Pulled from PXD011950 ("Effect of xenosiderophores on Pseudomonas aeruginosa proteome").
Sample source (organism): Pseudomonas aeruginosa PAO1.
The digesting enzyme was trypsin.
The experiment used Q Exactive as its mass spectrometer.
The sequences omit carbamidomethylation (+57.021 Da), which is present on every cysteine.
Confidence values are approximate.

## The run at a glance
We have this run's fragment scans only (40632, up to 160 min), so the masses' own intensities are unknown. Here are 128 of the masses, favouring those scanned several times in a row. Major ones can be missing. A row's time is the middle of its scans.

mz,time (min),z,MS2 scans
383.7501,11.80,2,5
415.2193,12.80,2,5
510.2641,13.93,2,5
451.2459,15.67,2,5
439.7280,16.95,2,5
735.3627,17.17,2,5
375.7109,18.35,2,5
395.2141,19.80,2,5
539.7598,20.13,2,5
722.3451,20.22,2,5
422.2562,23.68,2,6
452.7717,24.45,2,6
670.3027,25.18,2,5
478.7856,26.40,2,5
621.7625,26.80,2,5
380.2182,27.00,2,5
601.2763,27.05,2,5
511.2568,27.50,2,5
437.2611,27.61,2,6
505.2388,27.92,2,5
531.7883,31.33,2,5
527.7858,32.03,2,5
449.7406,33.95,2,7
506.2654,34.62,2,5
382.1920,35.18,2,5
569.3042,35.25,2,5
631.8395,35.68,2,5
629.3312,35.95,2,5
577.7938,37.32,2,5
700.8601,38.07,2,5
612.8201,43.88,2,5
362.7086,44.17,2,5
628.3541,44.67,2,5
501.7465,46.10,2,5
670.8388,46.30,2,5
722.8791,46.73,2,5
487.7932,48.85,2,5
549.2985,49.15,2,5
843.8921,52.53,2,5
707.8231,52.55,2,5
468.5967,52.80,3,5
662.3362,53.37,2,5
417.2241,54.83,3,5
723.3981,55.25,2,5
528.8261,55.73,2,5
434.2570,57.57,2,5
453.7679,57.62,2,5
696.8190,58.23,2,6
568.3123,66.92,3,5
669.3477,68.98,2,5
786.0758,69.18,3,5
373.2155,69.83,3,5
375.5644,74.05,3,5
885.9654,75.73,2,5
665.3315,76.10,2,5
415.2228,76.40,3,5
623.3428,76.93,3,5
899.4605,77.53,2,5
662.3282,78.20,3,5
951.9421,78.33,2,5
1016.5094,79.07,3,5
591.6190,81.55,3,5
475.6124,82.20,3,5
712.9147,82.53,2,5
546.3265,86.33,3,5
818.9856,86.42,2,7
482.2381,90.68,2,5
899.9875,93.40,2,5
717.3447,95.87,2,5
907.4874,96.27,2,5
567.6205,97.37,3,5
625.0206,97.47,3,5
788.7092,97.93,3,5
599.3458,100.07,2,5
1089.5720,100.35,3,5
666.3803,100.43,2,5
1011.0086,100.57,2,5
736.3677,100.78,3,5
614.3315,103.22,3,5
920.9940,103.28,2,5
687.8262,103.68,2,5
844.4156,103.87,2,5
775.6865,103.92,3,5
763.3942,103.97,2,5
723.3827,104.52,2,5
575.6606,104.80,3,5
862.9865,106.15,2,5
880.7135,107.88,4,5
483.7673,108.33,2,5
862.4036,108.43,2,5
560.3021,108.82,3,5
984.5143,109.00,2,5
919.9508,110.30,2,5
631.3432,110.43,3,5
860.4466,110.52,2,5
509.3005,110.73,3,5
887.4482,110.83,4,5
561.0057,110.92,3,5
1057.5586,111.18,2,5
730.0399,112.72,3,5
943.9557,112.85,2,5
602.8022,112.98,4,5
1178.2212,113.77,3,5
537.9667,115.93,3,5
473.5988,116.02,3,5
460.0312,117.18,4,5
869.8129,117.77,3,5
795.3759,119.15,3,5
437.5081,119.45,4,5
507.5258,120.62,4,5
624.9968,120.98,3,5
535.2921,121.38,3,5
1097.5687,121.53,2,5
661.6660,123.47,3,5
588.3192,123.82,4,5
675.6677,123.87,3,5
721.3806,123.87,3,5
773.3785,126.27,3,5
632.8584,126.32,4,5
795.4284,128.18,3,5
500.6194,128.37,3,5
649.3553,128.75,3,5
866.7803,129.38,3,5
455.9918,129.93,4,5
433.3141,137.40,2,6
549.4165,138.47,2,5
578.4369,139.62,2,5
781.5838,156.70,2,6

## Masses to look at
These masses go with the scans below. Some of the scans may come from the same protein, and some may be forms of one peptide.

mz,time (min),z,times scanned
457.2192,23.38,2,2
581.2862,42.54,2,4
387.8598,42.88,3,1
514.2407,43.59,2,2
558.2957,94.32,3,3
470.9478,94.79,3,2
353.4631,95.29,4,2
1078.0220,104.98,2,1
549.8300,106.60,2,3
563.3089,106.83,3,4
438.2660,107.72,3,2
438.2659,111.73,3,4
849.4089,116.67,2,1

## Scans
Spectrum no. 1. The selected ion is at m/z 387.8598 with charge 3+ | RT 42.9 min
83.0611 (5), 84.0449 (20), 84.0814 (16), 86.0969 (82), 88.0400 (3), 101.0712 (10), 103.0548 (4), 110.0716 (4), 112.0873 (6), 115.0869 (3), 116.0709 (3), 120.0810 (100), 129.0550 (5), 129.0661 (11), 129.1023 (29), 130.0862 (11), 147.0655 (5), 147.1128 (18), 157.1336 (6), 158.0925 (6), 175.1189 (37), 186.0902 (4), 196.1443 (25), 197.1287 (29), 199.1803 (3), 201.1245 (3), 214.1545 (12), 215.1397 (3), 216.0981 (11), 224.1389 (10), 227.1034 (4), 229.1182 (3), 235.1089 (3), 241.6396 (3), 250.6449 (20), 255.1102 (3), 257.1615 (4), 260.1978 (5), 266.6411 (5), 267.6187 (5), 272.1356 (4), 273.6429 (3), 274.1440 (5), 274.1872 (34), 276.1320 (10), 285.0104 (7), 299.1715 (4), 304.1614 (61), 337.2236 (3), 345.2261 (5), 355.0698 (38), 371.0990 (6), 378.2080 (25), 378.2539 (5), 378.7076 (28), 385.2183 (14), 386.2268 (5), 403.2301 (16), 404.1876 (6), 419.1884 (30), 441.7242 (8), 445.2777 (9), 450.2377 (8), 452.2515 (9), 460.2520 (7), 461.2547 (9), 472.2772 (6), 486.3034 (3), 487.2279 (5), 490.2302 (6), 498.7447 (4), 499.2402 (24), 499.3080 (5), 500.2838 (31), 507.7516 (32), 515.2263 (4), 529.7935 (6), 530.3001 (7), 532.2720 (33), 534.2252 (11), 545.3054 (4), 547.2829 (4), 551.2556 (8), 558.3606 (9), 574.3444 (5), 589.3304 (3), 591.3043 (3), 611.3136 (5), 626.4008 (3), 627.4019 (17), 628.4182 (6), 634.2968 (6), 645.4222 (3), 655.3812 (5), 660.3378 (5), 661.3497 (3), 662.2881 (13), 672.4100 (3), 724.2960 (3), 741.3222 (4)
Best hit: FDRDQPEVR, probability 99%
Source protein: NAD-specific glutamate dehydrogenase (gdhB, Q9HZE0)
Annotation: 175.1189 y(1); 274.1872 y(2); 403.2301 y(3); 500.2838 y(4); 250.6449 y(4)^2; 450.2377 y(7)^2; 507.7516 y(8)^2; 534.2252 b(4); 267.6187 b(4)^2; 662.2881 b(5); 158.0925 y(1)-NH3; 257.1615 y(2)-NH3; 385.2183 y(3)-H2O; 241.6396 y(4)-H2O^2; 611.3136 y(5)-NH3; 441.7242 y(7)-NH3^2; 498.7447 y(8)-H2O^2; 499.2402 y(8)-NH3^2; 235.1089 a(2); 634.2968 a(5); 84.0449 immonium E-H2O; 88.0400 immonium D; 101.0712 immonium Q; 112.0873 immonium R-NH3; 120.0810 immonium F

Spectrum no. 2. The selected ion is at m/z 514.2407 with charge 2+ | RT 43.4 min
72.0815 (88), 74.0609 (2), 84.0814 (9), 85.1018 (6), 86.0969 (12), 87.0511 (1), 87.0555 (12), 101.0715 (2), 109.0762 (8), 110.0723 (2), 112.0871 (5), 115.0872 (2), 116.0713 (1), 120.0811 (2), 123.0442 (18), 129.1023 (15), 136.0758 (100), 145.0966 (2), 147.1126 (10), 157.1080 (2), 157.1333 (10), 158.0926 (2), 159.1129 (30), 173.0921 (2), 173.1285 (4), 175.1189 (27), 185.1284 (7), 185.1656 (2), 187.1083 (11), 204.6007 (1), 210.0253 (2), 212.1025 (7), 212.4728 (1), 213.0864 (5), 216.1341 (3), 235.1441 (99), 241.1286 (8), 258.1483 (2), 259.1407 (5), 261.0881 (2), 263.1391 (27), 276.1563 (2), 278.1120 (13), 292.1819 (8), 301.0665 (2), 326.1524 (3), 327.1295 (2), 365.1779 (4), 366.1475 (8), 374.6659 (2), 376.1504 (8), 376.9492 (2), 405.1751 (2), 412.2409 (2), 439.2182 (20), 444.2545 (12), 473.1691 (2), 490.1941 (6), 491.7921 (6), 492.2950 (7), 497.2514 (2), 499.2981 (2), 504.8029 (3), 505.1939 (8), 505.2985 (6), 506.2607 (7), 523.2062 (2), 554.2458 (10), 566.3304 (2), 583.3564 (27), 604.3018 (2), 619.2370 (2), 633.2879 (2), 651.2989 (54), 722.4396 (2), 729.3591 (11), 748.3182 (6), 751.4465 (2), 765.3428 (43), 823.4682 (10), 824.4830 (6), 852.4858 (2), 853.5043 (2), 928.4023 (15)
Best hit: VYNPDYEK, probability 99%
Source protein: NAD-specific glutamate dehydrogenase (gdhB, Q9HZE0)
Annotation: 147.1126 y(1); 276.1563 y(2); 439.2182 y(3); 554.2458 y(4); 651.2989 y(5); 326.1524 y(5)^2; 765.3428 y(6); 928.4023 y(7); 263.1391 b(2); 129.1023 y(1)-H2O; 258.1483 y(2)-H2O; 633.2879 y(5)-H2O; 748.3182 y(6)-NH3; 374.6659 y(6)-NH3^2; 235.1441 a(2); 212.1025 internal-NP; 213.0864 internal-PD; 278.1120 internal-YN; 327.1295 internal-NPD; 376.1504 internal-PDY; 490.1941 internal-YNPD; 505.1939 internal-PDYE; 72.0815 immonium V; 84.0814 immonium K-NH3; 87.0555 immonium N; 136.0758 immonium Y

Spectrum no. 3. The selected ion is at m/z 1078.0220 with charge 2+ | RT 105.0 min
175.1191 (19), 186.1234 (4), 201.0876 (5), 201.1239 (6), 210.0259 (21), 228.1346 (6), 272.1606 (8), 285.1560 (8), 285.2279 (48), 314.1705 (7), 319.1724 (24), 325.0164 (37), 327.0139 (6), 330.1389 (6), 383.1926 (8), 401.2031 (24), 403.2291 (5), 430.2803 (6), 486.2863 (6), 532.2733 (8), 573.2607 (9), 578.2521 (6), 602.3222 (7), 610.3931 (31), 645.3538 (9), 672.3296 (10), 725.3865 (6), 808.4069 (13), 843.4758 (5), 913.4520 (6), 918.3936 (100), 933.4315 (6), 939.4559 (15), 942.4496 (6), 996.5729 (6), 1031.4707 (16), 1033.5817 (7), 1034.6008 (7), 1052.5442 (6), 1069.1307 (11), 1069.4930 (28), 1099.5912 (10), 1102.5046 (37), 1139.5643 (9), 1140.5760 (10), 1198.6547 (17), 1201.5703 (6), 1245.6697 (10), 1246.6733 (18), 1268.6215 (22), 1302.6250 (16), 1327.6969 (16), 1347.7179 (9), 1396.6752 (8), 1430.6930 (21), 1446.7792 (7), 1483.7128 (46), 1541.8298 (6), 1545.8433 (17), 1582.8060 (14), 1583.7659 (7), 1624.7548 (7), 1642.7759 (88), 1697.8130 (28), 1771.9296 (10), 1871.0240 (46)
Best hit: GSQGKDVSQESLMYLEIDR, probability 99%
Source protein: NAD-specific glutamate dehydrogenase (gdhB, Q9HZE0)
Annotation: 175.1191 y(1); 403.2291 y(3); 532.2733 y(4); 645.3538 y(5); 808.4069 y(6); 939.4559 y(7); 1052.5442 y(8); 1139.5643 y(9); 1268.6215 y(10); 1396.6752 y(11); 1483.7128 y(12); 1697.8130 y(14); 913.4520 y(15)^2; 330.1389 b(4); 573.2607 b(6); 672.3296 b(7); 1069.4930 parent-NH3^2; 1140.5760 y(9) iso1

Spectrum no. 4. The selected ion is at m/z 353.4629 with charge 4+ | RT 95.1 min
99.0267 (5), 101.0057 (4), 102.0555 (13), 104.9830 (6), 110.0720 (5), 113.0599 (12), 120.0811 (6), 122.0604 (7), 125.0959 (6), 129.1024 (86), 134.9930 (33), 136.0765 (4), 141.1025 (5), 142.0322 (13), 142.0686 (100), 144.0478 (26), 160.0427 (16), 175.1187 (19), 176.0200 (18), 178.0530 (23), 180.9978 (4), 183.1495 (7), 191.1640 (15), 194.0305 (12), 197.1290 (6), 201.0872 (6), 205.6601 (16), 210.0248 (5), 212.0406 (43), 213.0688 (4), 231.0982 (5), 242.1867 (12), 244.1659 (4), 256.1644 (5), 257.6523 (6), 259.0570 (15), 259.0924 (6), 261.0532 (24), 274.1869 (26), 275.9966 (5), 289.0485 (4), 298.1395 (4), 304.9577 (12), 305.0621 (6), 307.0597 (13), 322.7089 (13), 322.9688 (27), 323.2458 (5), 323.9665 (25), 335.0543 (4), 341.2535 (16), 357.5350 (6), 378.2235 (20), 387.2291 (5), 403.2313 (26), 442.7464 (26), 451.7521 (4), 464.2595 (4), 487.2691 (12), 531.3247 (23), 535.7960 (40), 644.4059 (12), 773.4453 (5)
Best hit: LKVPAEELKEVR, probability 99%
Source protein: NAD-specific glutamate dehydrogenase (gdhB, Q9HZE0)
Annotation: 175.1187 y(1); 274.1869 y(2); 403.2313 y(3); 531.3247 y(4); 644.4059 y(5); 322.7089 y(5)^2; 773.4453 y(6); 387.2291 y(6)^2; 451.7521 y(7)^2; 487.2691 y(8)^2; 535.7960 y(9)^2; 357.5350 y(9)^3; 242.1867 b(2); 341.2535 b(3); 257.6523 y(4)-NH3^2; 378.2235 y(6)-H2O^2; 442.7464 y(7)-H2O^2; 323.2458 b(3)-H2O; 298.1395 internal-PAE; 102.0555 immonium E

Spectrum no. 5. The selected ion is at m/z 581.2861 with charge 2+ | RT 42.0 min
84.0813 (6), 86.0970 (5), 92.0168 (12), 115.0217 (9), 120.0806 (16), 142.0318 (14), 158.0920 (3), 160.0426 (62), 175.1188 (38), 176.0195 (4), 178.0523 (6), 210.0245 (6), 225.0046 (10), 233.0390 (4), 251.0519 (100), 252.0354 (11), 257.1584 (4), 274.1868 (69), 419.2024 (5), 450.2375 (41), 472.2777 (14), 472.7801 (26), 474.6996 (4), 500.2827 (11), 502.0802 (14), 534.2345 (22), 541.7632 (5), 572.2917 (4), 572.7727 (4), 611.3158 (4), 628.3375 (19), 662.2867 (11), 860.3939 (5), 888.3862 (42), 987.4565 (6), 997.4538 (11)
Same neutral mass as scan 1, in a different charge state. Shared peaks include that scan's b(4), b(5), y(1), y(2), y(4) and y(7)^2.
Best hit: FDRDQPEVR, probability 99%
Source protein: NAD-specific glutamate dehydrogenase (gdhB, Q9HZE0)
Annotation: 175.1188 y(1); 274.1868 y(2); 500.2827 y(4); 628.3375 y(5); 450.2375 y(7)^2; 419.2024 b(3); 534.2345 b(4); 662.2867 b(5); 888.3862 b(7); 987.4565 b(8); 158.0920 y(1)-NH3; 257.1584 y(2)-NH3; 611.3158 y(5)-NH3; 997.4538 y(8)-NH3; 860.3939 a(7); 572.7727 parent-NH3^2; 120.0806 immonium F

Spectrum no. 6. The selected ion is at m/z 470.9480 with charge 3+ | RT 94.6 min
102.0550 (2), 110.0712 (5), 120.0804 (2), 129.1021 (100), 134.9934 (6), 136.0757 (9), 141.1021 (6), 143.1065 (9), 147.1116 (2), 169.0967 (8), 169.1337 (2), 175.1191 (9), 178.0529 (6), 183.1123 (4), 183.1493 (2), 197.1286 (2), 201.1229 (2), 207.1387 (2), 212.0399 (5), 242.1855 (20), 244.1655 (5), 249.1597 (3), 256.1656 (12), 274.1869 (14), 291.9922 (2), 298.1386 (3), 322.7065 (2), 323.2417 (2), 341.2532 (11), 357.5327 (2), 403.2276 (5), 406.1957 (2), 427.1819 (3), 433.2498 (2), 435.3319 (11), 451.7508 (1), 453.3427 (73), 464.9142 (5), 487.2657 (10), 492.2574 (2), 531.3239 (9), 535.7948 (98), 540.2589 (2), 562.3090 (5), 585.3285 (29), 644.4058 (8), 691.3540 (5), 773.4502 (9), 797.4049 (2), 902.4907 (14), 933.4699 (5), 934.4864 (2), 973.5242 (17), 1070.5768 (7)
Same neutral mass as scan 4, at another charge. The peaks in common include that scan's y(4), y(5), y(5)^2, y(6), y(7)^2, y(8)^2, y(9)^2 and y(9)^3.
Best hit: LKVPAEELKEVR, probability 99%
Source protein: NAD-specific glutamate dehydrogenase (gdhB, Q9HZE0)
Annotation: 175.1191 y(1); 274.1869 y(2); 403.2276 y(3); 531.3239 y(4); 644.4058 y(5); 322.7065 y(5)^2; 773.4502 y(6); 902.4907 y(7); 451.7508 y(7)^2; 973.5242 y(8); 487.2657 y(8)^2; 1070.5768 y(9); 535.7948 y(9)^2; 357.5327 y(9)^3; 585.3285 y(10)^2; 433.2498 y(11)^3; 242.1855 b(2); 341.2532 b(3); 323.2417 b(3)-H2O; 141.1021 internal-PA-CO; 169.0967 internal-PA; 169.1337 internal-VP-CO; 197.1286 internal-VP; 298.1386 internal-PAE; 427.1819 internal-PAEE; 102.0550 immonium E

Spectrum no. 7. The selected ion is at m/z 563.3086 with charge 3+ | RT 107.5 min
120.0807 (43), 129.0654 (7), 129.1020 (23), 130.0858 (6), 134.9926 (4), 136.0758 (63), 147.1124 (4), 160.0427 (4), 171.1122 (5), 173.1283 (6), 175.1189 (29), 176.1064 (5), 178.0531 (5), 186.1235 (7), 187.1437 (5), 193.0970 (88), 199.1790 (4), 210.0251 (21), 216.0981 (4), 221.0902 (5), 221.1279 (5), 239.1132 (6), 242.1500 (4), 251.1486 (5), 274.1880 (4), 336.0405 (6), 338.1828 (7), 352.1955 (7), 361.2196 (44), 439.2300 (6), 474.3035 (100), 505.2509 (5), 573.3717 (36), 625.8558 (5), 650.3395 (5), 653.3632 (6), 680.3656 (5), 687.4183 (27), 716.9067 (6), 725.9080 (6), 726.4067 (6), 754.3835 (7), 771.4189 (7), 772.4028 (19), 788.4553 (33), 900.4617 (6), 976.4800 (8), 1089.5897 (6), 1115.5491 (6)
Best hit: GYSIHTLQTNVLSVR, probability 99%
Source protein: NAD-specific glutamate dehydrogenase (gdhB, Q9HZE0)
Annotation: 175.1189 y(1); 274.1880 y(2); 361.2196 y(3); 474.3035 y(4); 573.3717 y(5); 687.4183 y(6); 788.4553 y(7); 221.0902 b(2); 772.4028 b(7); 900.4617 b(8); 1115.5491 b(10); 725.9080 y(13)-NH3^2; 754.3835 b(7)-H2O; 193.0970 a(2); 216.0981 internal-TN; 239.1132 internal-HT; 242.1500 internal-LQ; 251.1486 internal-IH; 338.1828 internal-SIH; 352.1955 internal-IHT; 439.2300 internal-SIHT; 136.0758 immonium Y; 726.4067 y(13)-NH3^2 iso1

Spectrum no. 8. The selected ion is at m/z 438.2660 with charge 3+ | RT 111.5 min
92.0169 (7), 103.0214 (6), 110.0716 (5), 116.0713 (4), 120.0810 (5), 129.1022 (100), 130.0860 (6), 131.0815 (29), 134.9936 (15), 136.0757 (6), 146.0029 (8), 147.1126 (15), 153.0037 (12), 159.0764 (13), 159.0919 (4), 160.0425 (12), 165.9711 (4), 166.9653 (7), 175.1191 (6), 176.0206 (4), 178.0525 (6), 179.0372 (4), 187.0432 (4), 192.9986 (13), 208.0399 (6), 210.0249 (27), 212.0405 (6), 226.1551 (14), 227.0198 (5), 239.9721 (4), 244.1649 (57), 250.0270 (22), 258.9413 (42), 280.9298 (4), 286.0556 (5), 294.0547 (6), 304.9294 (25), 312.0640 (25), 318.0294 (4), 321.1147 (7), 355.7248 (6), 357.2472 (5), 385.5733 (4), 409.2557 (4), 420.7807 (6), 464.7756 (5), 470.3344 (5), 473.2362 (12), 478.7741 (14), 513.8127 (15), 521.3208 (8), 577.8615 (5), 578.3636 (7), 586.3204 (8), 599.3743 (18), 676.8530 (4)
Best hit: SAKGELKEILPK, probability 99%
Source protein: NAD-specific glutamate dehydrogenase (gdhB, Q9HZE0)
Annotation: 147.1126 y(1); 244.1649 y(2); 357.2472 y(3); 470.3344 y(4); 599.3743 y(5); 420.7807 y(7)^2; 513.8127 y(9)^2; 577.8615 y(10)^2; 385.5733 y(10)^3; 409.2557 y(11)^3; 159.0764 b(2); 473.2362 b(5); 586.3204 b(6); 478.7741 b(9)^2; 129.1022 y(1)-H2O; 130.0860 y(1)-NH3; 226.1551 y(2)-H2O; 355.7248 y(6)-NH3^2; 131.0815 a(2); 578.3636 y(10)^2 iso1

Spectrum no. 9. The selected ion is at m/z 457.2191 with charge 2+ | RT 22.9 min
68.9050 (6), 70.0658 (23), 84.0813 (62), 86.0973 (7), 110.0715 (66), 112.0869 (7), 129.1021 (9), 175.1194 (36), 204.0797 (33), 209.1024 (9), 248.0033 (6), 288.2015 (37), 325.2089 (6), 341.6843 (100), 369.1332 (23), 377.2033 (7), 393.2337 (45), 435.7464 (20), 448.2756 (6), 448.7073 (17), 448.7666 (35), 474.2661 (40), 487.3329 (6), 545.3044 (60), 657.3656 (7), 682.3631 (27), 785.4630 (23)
Best hit: CAHAGELR, probability 99%
Source protein: NAD-specific glutamate dehydrogenase (gdhB, Q9HZE0)
Annotation: 175.1194 y(1); 288.2015 y(2); 474.2661 y(4); 545.3044 y(5); 682.3631 y(6); 341.6843 y(6)^2; 377.2033 y(7)^2; 369.1332 b(3); 204.0797 a(2); 448.7073 parent-NH3^2; 209.1024 internal-AH; 86.0973 immonium L/I; 110.0715 immonium H; 112.0869 immonium R-NH3

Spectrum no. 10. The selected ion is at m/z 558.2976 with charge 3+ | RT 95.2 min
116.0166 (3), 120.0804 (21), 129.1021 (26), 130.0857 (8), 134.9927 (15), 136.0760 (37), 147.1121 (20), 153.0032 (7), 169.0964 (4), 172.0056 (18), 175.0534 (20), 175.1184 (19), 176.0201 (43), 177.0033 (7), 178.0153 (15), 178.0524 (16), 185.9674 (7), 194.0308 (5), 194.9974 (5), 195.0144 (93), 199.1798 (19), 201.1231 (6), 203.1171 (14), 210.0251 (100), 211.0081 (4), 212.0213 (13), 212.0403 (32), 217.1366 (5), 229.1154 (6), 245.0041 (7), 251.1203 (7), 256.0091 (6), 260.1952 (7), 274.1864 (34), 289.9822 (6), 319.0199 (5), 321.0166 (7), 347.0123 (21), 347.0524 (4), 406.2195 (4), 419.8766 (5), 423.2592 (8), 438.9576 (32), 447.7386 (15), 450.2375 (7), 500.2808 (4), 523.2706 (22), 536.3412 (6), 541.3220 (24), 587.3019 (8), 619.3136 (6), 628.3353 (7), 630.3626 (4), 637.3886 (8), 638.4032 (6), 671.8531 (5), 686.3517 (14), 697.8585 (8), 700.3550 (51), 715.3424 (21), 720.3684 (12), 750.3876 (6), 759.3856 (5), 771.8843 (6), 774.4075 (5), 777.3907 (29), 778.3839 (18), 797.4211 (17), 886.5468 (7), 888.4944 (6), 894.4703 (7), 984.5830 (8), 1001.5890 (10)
Against scan 5, the neutral mass is about 511.31 Da heavier. Shared peaks include scan 5's y(1), y(2), y(4), y(5) and y(7)^2.
Best hit: LLERFDRDQPEVR, probability 90%
Source protein: NAD-specific glutamate dehydrogenase (gdhB, Q9HZE0)
Annotation: 175.1184 y(1); 274.1864 y(2); 500.2808 y(4); 628.3353 y(5); 450.2375 y(7)^2; 774.4075 b(6); 523.2706 b(8)^2; 587.3019 b(9)^2; 700.3550 b(11)^2; 715.3424 y(11)-NH3^2; 771.8843 y(12)-NH3^2; 199.1798 a(2); 120.0804 immonium F
Probable co-eluting peptide: VTRFDTGPCTLYLK, charge 3, m/z 557.62; its peaks: 147.1121 y(1); 201.1231 b(2); 260.1952 y(2); 423.2592 y(3); 536.3412 y(4); 619.3136 b(5); 637.3886 y(5); 720.3684 b(6); 777.3907 b(7); 797.4211 y(6); 894.4703 y(7)

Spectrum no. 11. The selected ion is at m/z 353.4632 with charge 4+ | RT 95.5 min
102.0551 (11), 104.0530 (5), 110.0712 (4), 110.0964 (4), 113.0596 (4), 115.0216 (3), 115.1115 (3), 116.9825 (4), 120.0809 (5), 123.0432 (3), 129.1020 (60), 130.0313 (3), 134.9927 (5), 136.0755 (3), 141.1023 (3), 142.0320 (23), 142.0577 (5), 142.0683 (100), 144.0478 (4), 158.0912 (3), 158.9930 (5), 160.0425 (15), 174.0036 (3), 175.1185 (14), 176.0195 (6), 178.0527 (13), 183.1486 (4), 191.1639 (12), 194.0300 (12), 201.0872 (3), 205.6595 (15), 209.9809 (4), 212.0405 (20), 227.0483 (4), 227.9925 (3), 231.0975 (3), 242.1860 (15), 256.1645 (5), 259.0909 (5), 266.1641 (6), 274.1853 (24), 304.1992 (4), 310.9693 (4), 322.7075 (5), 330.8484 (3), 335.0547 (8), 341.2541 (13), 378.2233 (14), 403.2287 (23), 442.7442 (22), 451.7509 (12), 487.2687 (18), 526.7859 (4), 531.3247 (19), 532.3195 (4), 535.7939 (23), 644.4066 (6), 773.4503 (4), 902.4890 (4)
Same precursor as scan 4 and at about the same time. Recurring here: scan 4's y(3), y(4), y(5), y(5)^2, y(6), y(7)^2, y(8)^2 and y(9)^2.
Best hit: LKVPAEELKEVR, probability 99%
Source protein: NAD-specific glutamate dehydrogenase (gdhB, Q9HZE0)
Annotation: 175.1185 y(1); 274.1853 y(2); 403.2287 y(3); 531.3247 y(4); 266.1641 y(4)^2; 644.4066 y(5); 322.7075 y(5)^2; 773.4503 y(6); 902.4890 y(7); 451.7509 y(7)^2; 487.2687 y(8)^2; 535.7939 y(9)^2; 242.1860 b(2); 341.2541 b(3); 158.0912 y(1)-NH3; 378.2233 y(6)-H2O^2; 442.7442 y(7)-H2O^2; 526.7859 y(9)-H2O^2; 102.0551 immonium E

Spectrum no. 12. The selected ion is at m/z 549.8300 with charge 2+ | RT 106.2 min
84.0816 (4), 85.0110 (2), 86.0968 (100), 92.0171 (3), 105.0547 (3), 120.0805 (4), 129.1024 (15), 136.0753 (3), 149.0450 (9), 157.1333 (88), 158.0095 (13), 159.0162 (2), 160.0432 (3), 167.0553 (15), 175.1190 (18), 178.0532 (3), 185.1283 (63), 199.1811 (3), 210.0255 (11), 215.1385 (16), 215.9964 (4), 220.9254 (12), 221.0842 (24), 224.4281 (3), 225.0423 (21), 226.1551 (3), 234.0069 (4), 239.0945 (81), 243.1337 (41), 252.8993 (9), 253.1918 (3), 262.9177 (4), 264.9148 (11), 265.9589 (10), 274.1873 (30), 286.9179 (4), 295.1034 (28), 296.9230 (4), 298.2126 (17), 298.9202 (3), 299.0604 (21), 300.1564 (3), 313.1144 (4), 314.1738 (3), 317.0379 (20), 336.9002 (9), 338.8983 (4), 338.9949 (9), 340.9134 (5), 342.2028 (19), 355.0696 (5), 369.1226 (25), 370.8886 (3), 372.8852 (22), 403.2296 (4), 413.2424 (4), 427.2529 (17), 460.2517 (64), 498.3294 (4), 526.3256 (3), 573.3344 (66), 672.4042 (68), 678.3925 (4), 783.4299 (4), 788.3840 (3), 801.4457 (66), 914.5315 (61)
Best hit: AILEVLGEVR, probability 50%; else ALLEVLGEVR, probability 50%
Source protein: NAD-specific glutamate dehydrogenase (gdhB, Q9HZE0)
Annotation for the leading candidate: 175.1190 y(1); 274.1873 y(2); 403.2296 y(3); 460.2517 y(4); 573.3344 y(5); 672.4042 y(6); 801.4457 y(7); 914.5315 y(8); 185.1283 b(2); 298.2126 b(3); 427.2529 b(4); 526.3256 b(5); 783.4299 y(7)-H2O; 157.1333 a(2); 498.3294 a(5); 215.1385 internal-LE-CO; 243.1337 internal-LE; 300.1564 internal-LGE; 342.2028 internal-LEV; 86.0968 immonium L/I

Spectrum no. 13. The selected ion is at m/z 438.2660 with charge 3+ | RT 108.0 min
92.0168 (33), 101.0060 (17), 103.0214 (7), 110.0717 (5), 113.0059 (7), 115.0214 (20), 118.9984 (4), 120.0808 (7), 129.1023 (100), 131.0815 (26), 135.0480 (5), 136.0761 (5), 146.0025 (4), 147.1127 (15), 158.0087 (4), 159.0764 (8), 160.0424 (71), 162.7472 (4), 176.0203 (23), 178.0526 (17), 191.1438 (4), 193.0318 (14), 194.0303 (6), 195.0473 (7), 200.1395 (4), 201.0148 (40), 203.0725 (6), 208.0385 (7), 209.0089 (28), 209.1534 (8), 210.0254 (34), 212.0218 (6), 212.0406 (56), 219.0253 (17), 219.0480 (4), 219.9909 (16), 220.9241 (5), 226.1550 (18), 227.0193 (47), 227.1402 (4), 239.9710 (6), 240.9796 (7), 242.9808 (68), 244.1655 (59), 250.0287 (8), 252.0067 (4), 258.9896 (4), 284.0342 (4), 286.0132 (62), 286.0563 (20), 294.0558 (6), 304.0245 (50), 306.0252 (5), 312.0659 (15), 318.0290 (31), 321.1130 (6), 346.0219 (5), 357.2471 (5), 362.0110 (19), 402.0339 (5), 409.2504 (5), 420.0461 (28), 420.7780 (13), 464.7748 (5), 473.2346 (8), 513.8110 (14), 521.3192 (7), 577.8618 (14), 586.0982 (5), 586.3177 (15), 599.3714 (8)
Same precursor as scan 8, but 4 min earlier. Shared peaks include scan 8's b(6), y(1), y(2), y(3), y(5), y(7)^2, y(9)^2 and y(10)^2.
Best hit: SAKGELKEILPK, probability 99%
Source protein: NAD-specific glutamate dehydrogenase (gdhB, Q9HZE0)
Annotation: 147.1127 y(1); 244.1655 y(2); 357.2471 y(3); 599.3714 y(5); 420.7780 y(7)^2; 513.8110 y(9)^2; 577.8618 y(10)^2; 159.0764 b(2); 473.2346 b(5); 586.3177 b(6); 129.1023 y(1)-H2O; 226.1550 y(2)-H2O; 227.1402 y(2)-NH3; 131.0815 a(2)

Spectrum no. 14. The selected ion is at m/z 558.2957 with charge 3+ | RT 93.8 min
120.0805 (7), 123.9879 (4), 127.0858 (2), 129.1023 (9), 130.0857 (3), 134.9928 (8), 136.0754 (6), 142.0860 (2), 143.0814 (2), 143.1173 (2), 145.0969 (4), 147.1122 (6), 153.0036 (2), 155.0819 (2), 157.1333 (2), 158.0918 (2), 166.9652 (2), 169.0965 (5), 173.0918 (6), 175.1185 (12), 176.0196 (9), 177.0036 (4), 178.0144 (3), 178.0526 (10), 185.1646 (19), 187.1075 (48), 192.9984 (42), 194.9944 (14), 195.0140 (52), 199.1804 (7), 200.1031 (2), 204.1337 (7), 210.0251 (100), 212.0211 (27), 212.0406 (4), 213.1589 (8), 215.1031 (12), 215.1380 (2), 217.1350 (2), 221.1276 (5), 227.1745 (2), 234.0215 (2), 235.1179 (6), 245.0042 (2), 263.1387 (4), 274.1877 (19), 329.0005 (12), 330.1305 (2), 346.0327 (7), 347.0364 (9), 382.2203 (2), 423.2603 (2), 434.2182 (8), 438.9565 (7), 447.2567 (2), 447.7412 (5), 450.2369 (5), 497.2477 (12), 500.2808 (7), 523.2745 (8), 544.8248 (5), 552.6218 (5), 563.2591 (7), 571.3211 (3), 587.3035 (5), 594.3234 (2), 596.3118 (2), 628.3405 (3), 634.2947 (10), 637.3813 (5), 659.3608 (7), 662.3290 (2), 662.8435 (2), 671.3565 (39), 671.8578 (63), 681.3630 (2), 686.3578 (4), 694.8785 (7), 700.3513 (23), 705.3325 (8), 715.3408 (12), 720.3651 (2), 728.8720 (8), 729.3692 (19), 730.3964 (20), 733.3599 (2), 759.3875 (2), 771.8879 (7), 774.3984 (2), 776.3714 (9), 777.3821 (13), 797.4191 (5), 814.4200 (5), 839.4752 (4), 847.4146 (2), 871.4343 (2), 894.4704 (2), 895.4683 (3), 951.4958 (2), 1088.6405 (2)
The same precursor as scan 10. Shared peaks include scan 10's b(8)^2, b(9)^2, b(11)^2, y(1), y(2), y(4), y(5) and y(7)^2.
Best hit: LLERFDRDQPEVR, probability 90%
Source protein: NAD-specific glutamate dehydrogenase (gdhB, Q9HZE0)
Annotation: 175.1185 y(1); 274.1877 y(2); 500.2808 y(4); 628.3405 y(5); 450.2369 y(7)^2; 227.1745 b(2); 523.2745 b(8)^2; 587.3035 b(9)^2; 700.3513 b(11)^2; 158.0918 y(1)-NH3; 715.3408 y(11)-NH3^2; 771.8879 y(12)-NH3^2; 199.1804 a(2); 552.6218 parent-NH3^3; 120.0805 immonium F
Probable co-eluting peptide: DVDPQRLAAAAECVR, charge 3, m/z 557.61; its peaks: 215.1031 b(2); 330.1305 b(3); 434.2182 y(3); 563.2591 y(4); 634.2947 y(5); 705.3325 y(6); 776.3714 y(7); 895.4683 b(8)

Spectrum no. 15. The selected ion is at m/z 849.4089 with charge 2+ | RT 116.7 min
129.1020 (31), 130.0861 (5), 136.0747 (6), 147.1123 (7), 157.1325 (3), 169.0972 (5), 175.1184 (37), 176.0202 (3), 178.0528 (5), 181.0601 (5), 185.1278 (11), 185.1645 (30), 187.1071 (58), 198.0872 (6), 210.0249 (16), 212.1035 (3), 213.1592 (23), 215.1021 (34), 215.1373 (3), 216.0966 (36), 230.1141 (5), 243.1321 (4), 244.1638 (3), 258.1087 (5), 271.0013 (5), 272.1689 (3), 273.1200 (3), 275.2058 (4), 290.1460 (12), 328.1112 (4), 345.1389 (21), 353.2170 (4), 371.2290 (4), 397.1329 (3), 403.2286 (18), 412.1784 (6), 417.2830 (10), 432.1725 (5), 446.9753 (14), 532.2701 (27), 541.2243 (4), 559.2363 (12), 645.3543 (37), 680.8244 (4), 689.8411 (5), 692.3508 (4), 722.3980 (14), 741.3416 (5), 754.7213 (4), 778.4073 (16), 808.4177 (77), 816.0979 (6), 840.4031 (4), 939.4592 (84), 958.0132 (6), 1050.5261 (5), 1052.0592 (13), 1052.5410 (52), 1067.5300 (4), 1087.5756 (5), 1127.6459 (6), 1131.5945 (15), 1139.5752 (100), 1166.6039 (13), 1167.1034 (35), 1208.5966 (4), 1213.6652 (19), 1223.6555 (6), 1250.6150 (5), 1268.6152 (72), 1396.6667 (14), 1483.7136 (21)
Relative to scan 3, the neutral mass is about 457.23 Da lighter. The peaks in common include that scan's y(5), y(6), y(7), y(8), y(9), y(10), y(11) and y(12). Shifted by that mass: that scan's b(7) to 215.1021 (b(2) here).
Best hit: DVSQESLMYLEIDR, probability 99%
Source protein: NAD-specific glutamate dehydrogenase (gdhB, Q9HZE0)
Annotation: 175.1184 y(1); 290.1460 y(2); 403.2286 y(3); 532.2701 y(4); 645.3543 y(5); 808.4177 y(6); 939.4592 y(7); 1052.5410 y(8); 1139.5752 y(9); 1268.6152 y(10); 1396.6667 y(11); 1483.7136 y(12); 215.1021 b(2); 559.2363 b(5); 273.1200 y(2)-NH3; 1250.6150 y(10)-H2O; 689.8411 y(11)-H2O^2; 412.1784 b(4)-H2O; 541.2243 b(5)-H2O; 741.3416 b(7)-H2O; 187.1071 a(2); 840.4031 parent-H2O^2; 198.0872 internal-SQ-H2O; 215.1373 internal-LE-CO; 216.0966 internal-SQ; 230.1141 internal-QE-CO; 243.1321 internal-LE; 258.1087 internal-QE; 345.1389 internal-SQE; 432.1725 internal-SQES; 136.0747 immonium Y

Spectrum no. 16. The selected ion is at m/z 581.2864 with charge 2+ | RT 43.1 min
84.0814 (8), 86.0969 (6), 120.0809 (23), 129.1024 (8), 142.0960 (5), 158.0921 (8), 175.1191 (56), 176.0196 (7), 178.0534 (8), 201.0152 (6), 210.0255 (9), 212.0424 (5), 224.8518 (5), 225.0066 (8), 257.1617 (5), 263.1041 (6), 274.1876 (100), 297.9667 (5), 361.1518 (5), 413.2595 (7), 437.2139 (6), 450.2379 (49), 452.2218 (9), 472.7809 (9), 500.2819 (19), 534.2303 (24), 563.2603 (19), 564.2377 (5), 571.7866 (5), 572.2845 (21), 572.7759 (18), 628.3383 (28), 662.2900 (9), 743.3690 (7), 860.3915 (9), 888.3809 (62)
The same precursor as scan 5. The peaks in common include scan 5's b(4), b(5), b(7), y(1), y(2), y(4), y(5) and y(7)^2.
Best hit: FDRDQPEVR, probability 99%
Source protein: NAD-specific glutamate dehydrogenase (gdhB, Q9HZE0)
Annotation: 175.1191 y(1); 274.1876 y(2); 500.2819 y(4); 628.3383 y(5); 743.3690 y(6); 450.2379 y(7)^2; 263.1041 b(2); 534.2303 b(4); 662.2900 b(5); 888.3809 b(7); 158.0921 y(1)-NH3; 257.1617 y(2)-NH3; 860.3915 a(7); 572.2845 parent-H2O^2; 572.7759 parent-NH3^2; 120.0809 immonium F

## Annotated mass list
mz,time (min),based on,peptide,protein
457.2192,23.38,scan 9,CAHAGELR,gdhB
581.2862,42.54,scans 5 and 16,FDRDQPEVR,gdhB
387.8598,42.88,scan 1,FDRDQPEVR,gdhB
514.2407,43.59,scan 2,VYNPDYEK,gdhB
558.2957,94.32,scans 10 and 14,LLERFDRDQPEVR,gdhB
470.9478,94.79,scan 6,LKVPAEELKEVR,gdhB
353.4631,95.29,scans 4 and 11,LKVPAEELKEVR,gdhB
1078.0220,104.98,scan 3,GSQGKDVSQESLMYLEIDR,gdhB
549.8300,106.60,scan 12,AILEVLGEVR (I or L uncertain),gdhB
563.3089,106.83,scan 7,GYSIHTLQTNVLSVR,gdhB
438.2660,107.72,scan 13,SAKGELKEILPK,gdhB
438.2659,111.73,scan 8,SAKGELKEILPK,gdhB
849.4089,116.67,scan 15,DVSQESLMYLEIDR,gdhB

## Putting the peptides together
- Scans 1, 2, 3, 4, 5, 6, 7, 8, 9, 10, 11, 12, 13, 14, 15 and 16: 10 peptides of NAD-specific glutamate dehydrogenase (gdhB, Q9HZE0). These scans cover residues 66-86, 118-132, 134-172, 177-186 and 211-222 of its 1620 residues.